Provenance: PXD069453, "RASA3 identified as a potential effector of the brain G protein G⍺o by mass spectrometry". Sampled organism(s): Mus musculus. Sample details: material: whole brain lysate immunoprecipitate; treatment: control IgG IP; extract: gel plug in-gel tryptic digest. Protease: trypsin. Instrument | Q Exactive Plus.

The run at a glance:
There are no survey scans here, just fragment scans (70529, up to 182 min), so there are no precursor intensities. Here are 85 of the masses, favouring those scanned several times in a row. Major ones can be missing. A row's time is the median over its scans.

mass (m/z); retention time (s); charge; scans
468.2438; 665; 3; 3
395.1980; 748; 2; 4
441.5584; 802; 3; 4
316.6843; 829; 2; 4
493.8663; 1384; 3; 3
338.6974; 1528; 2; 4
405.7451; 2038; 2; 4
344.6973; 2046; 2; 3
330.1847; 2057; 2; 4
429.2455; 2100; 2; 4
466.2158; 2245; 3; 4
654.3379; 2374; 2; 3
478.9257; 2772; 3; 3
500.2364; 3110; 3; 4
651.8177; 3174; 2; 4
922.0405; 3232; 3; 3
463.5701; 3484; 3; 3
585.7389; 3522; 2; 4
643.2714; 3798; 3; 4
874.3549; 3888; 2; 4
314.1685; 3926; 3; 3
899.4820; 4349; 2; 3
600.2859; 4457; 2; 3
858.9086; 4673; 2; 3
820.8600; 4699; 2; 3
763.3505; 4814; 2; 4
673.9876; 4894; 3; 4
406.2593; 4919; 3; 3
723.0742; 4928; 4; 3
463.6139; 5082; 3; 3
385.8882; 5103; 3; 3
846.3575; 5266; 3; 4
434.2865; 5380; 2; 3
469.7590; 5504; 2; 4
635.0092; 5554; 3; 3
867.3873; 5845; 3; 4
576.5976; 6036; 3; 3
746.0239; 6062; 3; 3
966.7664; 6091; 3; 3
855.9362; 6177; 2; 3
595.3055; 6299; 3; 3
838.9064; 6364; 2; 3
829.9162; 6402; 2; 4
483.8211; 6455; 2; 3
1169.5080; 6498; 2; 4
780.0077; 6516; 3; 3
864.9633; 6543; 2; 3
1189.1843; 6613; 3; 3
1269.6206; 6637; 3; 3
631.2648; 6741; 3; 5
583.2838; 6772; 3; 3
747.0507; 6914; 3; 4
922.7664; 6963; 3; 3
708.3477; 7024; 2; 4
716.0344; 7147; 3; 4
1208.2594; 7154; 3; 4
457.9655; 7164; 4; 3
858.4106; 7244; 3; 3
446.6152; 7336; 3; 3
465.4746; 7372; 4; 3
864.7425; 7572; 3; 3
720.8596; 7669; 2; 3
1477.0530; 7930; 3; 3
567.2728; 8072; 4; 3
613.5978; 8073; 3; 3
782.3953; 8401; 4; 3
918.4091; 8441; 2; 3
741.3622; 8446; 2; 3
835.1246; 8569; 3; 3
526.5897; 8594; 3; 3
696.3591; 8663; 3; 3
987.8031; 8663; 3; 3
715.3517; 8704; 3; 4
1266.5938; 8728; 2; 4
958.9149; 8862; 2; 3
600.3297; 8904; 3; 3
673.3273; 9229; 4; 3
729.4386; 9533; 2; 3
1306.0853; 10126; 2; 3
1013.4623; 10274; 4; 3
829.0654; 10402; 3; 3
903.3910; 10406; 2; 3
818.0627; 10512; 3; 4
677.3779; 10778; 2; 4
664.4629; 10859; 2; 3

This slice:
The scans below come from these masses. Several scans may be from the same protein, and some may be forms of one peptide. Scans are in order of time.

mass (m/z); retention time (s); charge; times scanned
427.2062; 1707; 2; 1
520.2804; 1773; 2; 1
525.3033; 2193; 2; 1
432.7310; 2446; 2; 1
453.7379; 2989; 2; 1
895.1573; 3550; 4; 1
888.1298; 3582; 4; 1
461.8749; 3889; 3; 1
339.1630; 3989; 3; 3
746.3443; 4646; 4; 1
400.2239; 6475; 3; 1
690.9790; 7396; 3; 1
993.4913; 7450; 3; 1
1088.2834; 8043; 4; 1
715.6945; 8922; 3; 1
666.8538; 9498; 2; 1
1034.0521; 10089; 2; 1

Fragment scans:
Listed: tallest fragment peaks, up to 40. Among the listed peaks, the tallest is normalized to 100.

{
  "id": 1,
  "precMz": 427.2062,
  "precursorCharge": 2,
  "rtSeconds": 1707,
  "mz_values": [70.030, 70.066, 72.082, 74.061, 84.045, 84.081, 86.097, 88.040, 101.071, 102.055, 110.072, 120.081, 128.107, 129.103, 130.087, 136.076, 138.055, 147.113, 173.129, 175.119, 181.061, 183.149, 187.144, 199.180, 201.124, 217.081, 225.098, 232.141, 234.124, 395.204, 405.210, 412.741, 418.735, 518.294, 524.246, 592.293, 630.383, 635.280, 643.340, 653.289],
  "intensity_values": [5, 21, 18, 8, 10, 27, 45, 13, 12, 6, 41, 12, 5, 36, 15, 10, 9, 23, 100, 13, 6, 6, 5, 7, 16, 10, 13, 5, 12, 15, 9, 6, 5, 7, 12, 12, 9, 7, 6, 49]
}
Suggested sequence: TVEEYGR
How sure: confident
Lower-ranked matches: -
Annotated peaks:
72.082,imm. V
74.061,a1
84.045,imm. E-H2O
102.055,imm. E
136.076,imm. Y
173.129,a2
175.119,y1
201.124,b2
232.141,y2
395.204,y3
524.246,y4
635.280,y5-H2O
653.289,y5

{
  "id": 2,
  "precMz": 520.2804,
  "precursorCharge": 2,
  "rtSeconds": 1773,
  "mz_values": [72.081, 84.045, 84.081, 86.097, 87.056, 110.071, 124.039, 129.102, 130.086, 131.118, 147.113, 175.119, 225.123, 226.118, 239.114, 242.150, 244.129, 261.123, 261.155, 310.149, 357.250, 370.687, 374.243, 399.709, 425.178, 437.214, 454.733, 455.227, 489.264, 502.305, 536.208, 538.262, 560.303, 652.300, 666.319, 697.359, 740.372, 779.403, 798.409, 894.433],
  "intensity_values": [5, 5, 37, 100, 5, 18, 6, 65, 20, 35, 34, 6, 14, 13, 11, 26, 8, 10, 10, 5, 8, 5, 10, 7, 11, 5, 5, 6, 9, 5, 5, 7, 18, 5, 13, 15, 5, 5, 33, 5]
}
Suggested sequence: LQTHADLNK
How sure: confident
Lower-ranked matches: -
Annotated peaks:
84.045,imm. Q-NH3
84.081,imm. K-NH3
86.097,imm. L/I
87.056,imm. N
110.071,imm. H
129.102,y1-H2O
130.086,y1-NH3
147.113,y1
225.123,b2-NH3
239.114,internal-TH
242.150,b2
244.129,y2-NH3
261.155,y2
310.149,internal-THA
374.243,y3
399.709,y7²⁺
425.178,internal-THAD
437.214,internal-HADL
454.733,y8-H2O²⁺
455.227,y8-NH3²⁺
489.264,y4
560.303,y5
666.319,b6
697.359,y6
779.403,b7
798.409,y7

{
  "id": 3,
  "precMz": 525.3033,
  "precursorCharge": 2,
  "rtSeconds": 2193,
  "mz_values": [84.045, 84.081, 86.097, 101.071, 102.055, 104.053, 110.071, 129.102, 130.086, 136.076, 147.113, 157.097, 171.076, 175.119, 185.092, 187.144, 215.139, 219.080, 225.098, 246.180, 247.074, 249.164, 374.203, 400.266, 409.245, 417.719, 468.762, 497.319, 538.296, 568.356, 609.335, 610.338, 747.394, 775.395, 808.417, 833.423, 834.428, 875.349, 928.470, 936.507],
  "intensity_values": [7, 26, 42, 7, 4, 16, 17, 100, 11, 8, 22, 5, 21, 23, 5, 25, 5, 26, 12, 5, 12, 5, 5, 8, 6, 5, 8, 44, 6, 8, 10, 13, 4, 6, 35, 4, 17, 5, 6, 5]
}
Suggested sequence: IKGENVYVK
How sure: confident
Lower-ranked matches: -
Annotated peaks:
84.045,imm. E-H2O
84.081,imm. K-NH3
86.097,imm. L/I
102.055,imm. E
129.102,y1-H2O
130.086,y1-NH3
136.076,imm. Y
147.113,y1
246.180,y2
409.245,y3
468.762,y8²⁺
808.417,y7
936.507,y8

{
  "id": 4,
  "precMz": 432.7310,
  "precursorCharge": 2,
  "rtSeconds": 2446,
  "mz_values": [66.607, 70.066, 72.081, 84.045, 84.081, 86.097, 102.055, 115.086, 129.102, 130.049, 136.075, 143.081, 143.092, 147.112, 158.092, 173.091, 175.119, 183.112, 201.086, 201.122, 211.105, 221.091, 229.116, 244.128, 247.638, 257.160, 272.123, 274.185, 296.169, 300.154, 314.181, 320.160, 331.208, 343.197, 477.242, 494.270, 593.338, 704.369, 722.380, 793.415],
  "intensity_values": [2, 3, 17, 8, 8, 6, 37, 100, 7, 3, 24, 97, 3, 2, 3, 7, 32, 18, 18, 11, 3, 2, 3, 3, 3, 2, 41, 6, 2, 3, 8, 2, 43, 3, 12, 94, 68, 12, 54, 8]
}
Suggested sequence: AAEVYGVR
How sure: confident
Lower-ranked matches: -
Annotated peaks:
72.081,imm. V
84.045,imm. E-H2O
102.055,imm. E
115.086,a2
136.075,imm. Y
143.081,b2
158.092,y1-NH3
173.091,internal-AE-CO
175.119,y1
201.086,internal-AE
201.122,internal-EV-CO
211.105,internal-EV-H2O
221.091,internal-YG
229.116,internal-EV
244.128,a3
247.638,y4²⁺
257.160,y2-NH3
272.123,b3
274.185,y2
300.154,internal-AEV
314.181,y3-NH3
320.160,internal-VYG
331.208,y3
477.242,y4-NH3
494.270,y4
593.338,y5
704.369,y6-H2O
722.380,y6
793.415,y7

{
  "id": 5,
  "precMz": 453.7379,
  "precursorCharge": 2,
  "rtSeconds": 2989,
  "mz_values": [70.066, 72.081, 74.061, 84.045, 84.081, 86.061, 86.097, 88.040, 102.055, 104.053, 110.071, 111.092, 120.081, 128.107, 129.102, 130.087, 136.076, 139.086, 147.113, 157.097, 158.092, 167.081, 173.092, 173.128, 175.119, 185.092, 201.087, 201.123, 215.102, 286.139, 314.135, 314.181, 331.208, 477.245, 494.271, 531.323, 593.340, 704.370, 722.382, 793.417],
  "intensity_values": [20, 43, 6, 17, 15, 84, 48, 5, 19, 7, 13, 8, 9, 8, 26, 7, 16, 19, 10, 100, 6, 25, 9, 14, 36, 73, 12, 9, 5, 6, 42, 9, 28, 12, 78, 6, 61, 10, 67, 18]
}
Compared with scan 4, this peptide measures about 42.01 Da heavier. The peaks in common include scan 4's y1, y3, y4, y5, y6 and y7. Shifted by that mass: that scan's b2 to 185.092, b3 to 314.135.
Suggested sequence: (ac)-AAEVYGVR
How sure: probable
Lower-ranked matches: -
Annotated peaks:
72.081,imm. V
84.045,imm. E-H2O
86.061,a1
102.055,imm. E
136.076,imm. Y
157.097,a2
158.092,y1-NH3
167.081,b2-H2O
173.092,internal-AE-CO
175.119,y1
185.092,b2
201.087,internal-AE
286.139,a3
314.135,b3
314.181,y3-NH3
331.208,y3
477.245,y4-NH3
494.271,y4
593.340,y5
704.370,y6-H2O
722.382,y6
793.417,y7

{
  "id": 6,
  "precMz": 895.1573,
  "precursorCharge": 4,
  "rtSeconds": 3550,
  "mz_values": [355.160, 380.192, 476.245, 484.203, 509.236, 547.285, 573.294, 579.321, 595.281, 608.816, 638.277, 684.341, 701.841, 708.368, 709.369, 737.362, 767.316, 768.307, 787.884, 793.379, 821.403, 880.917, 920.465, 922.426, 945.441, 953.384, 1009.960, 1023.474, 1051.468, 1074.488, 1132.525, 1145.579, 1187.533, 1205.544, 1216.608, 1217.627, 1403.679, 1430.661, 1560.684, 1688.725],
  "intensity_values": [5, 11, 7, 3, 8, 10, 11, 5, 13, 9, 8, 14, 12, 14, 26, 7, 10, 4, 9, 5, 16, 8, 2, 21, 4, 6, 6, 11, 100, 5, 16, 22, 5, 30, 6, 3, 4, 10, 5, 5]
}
Suggested sequence: (pyro)-QTPERPTEEPGPQEEEGETAGEAPQVHHAATER
How sure: confident
Lower-ranked matches: -
Annotated peaks:
355.160,internal-PQE
380.192,internal-PGPQ
476.245,y4
484.203,internal-PQEE
509.236,internal-PGPQE
547.285,y5
573.294,y10²⁺
595.281,b5
608.816,y11²⁺
638.277,internal-PGPQEE
684.341,y6
701.841,y13²⁺
737.362,y14²⁺
787.884,y15²⁺
793.379,b7
821.403,y7
880.917,y17²⁺
920.465,y8
922.426,b8
945.441,y18²⁺
1009.960,y19²⁺
1023.474,a9
1051.468,b9
1074.488,y20²⁺
1145.579,y10
1187.533,b11-H2O
1205.544,b11
1216.608,y11
1430.661,b13
1688.725,b15

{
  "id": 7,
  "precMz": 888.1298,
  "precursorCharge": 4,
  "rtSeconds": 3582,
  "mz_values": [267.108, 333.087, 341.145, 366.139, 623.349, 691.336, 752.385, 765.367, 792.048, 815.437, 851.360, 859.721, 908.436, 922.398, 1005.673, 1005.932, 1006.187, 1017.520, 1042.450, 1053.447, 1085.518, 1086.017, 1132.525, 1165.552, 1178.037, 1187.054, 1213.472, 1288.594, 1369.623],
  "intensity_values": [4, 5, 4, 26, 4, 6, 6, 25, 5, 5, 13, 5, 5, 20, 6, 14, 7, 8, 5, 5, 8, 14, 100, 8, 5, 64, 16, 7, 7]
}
Suggested sequence: no reliable match

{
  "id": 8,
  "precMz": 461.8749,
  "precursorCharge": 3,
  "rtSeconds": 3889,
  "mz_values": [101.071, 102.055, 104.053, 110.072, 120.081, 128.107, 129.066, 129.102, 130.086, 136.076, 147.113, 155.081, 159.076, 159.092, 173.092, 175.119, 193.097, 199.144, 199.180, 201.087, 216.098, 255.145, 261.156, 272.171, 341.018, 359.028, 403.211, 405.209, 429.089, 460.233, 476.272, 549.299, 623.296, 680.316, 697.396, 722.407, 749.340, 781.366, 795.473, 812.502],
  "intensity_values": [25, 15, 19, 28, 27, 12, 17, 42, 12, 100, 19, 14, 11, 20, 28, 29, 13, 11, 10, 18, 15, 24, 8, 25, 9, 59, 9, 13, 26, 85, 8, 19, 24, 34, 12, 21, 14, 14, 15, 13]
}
Suggested sequence: GASQAGMTGYGMPR
How sure: confident
Lower-ranked matches: -
Annotated peaks:
101.071,a2
104.053,imm. M
129.066,b2
136.076,imm. Y
159.076,internal-AS
175.119,y1
216.098,b3
255.145,y2-NH3
272.171,y2
403.211,y3
460.233,y4
623.296,y5
680.316,y6
781.366,y7

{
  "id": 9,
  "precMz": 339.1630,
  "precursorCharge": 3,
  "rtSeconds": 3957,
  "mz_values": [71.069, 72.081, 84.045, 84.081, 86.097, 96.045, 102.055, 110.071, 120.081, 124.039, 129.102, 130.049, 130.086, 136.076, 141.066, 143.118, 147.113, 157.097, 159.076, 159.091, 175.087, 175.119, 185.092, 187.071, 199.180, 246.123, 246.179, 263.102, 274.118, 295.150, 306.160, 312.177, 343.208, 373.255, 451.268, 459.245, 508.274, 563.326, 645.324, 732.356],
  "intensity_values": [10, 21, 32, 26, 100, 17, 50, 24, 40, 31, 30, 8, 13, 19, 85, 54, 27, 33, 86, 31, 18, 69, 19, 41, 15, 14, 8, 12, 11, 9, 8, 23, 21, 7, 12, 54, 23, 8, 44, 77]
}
Suggested sequence: GEPSWFHR
How sure: confident
Lower-ranked matches: -
Annotated peaks:
84.045,imm. E-H2O
102.055,imm. E
110.071,imm. H
120.081,imm. F
157.097,internal-PS-CO
159.076,a2
159.091,imm. W
175.119,y1
185.092,internal-PS
187.071,b2
246.123,internal-SW-CO
274.118,internal-SW
295.150,y2-NH3
312.177,y2
459.245,y3
645.324,y4
732.356,y5

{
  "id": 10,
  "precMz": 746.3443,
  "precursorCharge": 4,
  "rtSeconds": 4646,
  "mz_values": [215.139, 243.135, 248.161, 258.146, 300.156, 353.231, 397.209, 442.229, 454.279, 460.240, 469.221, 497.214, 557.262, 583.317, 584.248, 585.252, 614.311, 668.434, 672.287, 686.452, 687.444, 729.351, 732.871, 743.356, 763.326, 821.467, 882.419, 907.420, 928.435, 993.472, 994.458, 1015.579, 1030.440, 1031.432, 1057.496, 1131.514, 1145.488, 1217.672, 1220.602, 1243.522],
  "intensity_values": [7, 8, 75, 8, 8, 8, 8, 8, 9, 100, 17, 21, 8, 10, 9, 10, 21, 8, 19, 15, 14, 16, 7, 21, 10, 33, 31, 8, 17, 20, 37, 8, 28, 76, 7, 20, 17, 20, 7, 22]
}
Suggested sequence: RPVTC(cam)EQGC(cam)GLEMPKDELPNHNC(cam)IK
How sure: probable
Lower-ranked matches: -
Annotated peaks:
353.231,b3
454.279,b4
614.311,b5
732.871,y12²⁺
743.356,b6
928.435,b8
1145.488,b10

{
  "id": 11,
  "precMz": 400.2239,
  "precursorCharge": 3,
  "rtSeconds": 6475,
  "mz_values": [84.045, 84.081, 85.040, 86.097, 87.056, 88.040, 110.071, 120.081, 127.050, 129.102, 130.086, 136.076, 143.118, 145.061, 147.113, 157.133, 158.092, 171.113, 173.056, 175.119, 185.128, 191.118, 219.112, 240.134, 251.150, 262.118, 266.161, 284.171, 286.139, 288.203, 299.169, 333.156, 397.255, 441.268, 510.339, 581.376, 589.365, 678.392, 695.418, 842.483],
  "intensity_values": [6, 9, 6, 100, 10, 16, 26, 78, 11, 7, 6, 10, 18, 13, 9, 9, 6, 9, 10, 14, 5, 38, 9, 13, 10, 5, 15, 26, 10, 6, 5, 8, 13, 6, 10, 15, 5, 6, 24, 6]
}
Suggested sequence: DGLAFNALIHK
How sure: confident
Lower-ranked matches: -
Annotated peaks:
84.081,imm. K-NH3
86.097,imm. L/I
87.056,imm. N
88.040,a1
110.071,imm. H
120.081,imm. F
129.102,y1-H2O
130.086,y1-NH3
143.118,internal-GL-CO
145.061,a2
147.113,y1
157.133,internal-LA-CO
171.113,internal-GL
173.056,b2
185.128,internal-LA
191.118,internal-AF-CO
219.112,internal-AF
251.150,internal-IH
262.118,internal-FN
266.161,y2-H2O
284.171,y2
286.139,b3
299.169,internal-NAL
333.156,internal-AFN
397.255,y3
510.339,y4
581.376,y5
678.392,y6-NH3
695.418,y6
842.483,y7

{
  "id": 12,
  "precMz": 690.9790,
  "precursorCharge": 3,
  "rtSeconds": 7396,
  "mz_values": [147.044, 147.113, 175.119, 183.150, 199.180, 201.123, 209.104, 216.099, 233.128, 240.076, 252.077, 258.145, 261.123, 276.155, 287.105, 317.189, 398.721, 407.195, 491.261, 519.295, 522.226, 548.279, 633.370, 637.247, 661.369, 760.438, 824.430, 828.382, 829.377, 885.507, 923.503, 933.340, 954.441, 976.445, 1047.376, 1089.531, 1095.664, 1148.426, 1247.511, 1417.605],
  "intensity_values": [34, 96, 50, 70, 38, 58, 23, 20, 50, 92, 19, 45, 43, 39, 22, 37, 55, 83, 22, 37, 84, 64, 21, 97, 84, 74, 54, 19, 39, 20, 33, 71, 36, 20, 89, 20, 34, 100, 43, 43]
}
Suggested sequence: no peptide assigned

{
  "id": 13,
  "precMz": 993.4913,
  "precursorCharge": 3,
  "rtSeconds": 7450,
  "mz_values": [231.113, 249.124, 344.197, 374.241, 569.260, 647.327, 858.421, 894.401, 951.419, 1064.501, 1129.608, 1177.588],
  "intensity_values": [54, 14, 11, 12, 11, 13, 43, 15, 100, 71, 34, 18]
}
Suggested sequence: FTLPGPSTEGPAKQENFILGSC(cam)GTDQVK
How sure: probable
Lower-ranked matches: -
Annotated peaks:
231.113,b2-H2O
249.124,b2
344.197,b3-H2O
374.241,y3
569.260,internal-PGPSTE
647.327,y6
894.401,y8
951.419,y9
1064.501,y10
1177.588,y11

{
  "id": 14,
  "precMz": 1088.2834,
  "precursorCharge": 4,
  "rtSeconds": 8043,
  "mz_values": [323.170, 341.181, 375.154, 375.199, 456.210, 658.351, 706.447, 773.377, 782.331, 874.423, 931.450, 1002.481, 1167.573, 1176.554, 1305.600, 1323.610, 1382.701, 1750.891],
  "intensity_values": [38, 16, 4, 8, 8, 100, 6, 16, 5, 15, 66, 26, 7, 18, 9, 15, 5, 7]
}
Suggested sequence: no peptide assigned

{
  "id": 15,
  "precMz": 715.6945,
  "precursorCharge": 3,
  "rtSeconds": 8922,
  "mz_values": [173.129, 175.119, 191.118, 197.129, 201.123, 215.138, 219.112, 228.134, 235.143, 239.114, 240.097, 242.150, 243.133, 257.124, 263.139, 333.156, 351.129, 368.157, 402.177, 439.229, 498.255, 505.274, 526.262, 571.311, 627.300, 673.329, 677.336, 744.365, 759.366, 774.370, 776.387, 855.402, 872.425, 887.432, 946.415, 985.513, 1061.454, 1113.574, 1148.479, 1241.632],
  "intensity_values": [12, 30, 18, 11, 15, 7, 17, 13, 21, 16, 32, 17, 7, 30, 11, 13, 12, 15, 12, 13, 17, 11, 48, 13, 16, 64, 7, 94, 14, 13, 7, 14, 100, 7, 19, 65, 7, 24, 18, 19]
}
Suggested sequence: FANSLSGVQQQLQAFSTYR
How sure: confident
Lower-ranked matches: -
Annotated peaks:
173.129,internal-SL-CO
175.119,y1
191.118,a2
201.123,internal-SL
219.112,b2
228.134,internal-VQ
242.150,internal-QL
257.124,internal-QQ
333.156,b3
402.177,b4-H2O
439.229,y3
526.262,y4
673.329,y5
744.365,y6
759.366,b8-NH3
776.387,b8
855.402,y7-NH3
872.425,y7
887.432,b9-NH3
985.513,y8
1113.574,y9
1241.632,y10

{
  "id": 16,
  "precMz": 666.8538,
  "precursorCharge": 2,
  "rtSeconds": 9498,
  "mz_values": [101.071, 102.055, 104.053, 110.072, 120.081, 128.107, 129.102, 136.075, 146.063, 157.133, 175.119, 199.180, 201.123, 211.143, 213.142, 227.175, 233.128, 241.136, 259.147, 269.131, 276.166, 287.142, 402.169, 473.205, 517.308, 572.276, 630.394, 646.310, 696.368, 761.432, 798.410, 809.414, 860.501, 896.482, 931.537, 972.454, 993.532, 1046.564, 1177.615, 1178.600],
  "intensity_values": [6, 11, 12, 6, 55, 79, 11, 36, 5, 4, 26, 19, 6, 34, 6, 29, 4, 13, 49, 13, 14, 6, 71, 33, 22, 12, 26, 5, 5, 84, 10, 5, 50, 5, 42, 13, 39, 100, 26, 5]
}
Suggested sequence: (ac)-LMDAVMLQLTR
How sure: probable
Lower-ranked matches: -
Annotated peaks:
101.071,imm. Q
104.053,imm. M
128.107,a1
175.119,y1
259.147,a2
269.131,b2-H2O
276.166,y2
287.142,b2
402.169,b3
473.205,b4
517.308,y4
572.276,b5
630.394,y5
761.432,y6
860.501,y7
931.537,y8
1046.564,y9

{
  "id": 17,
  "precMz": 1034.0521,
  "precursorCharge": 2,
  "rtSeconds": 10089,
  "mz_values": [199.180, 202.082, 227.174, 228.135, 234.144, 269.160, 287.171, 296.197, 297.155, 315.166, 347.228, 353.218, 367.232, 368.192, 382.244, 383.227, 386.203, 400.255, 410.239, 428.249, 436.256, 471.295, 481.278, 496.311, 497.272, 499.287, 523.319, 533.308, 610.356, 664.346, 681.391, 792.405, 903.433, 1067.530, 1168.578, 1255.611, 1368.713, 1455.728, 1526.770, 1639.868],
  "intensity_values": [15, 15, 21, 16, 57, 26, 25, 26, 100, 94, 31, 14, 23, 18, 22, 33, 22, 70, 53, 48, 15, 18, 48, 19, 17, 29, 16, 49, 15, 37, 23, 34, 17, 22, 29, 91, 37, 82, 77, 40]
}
Suggested sequence: no reliable match

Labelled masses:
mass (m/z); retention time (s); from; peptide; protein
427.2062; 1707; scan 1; TVEEYGR; Sptb
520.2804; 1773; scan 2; LQTHADLNK; Sptb
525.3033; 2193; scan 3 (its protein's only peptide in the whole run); IKGENVYVK; Epb41l3 (rests on one peptide)
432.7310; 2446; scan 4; AAEVYGVR; Tagln3
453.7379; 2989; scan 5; (ac)-AAEVYGVR; Tagln3
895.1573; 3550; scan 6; (pyro)-QTPERPTEEPGPQEEEGETAGEAPQVHHAATER; Sptb
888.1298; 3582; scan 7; unknown; -
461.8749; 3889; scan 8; GASQAGMTGYGMPR; Tagln3 (or a close relative)
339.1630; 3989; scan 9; GEPSWFHR; Tagln3
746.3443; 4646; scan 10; RPVTC(cam)EQGC(cam)GLEMPKDELPNHNC(cam)IK; Rnf41
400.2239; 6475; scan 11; DGLAFNALIHK; Sptb
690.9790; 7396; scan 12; unknown; -
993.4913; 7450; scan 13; FTLPGPSTEGPAKQENFILGSC(cam)GTDQVK; Rogdi
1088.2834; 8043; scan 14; unknown; -
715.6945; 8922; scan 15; FANSLSGVQQQLQAFSTYR; Sptb
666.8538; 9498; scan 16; (ac)-LMDAVMLQLTR; Rogdi
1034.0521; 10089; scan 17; unknown; -

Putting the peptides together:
- Scans 1, 2, 6, 11 and 15: 5 peptides of Spectrin beta chain, erythrocytic (Sptb, P15508). These scans cover residues 204-214, 330-348, 1377-1385, 1624-1630 and 2071-2103 of its 2128 residues.
- Scans 4, 5, 8 and 9: 3 peptides of Transgelin-3 (Tagln3, Q9R1Q8). These scans cover residues 99-106, 146-153 and 183-196 of its 199 residues. 1 of the peptides could also come from a close relative.
- Scans 13 and 16: 2 peptides of Protein rogdi homolog (Rogdi, Q3TDK6). These scans cover residues 45-72 and 145-155 of its 287 residues.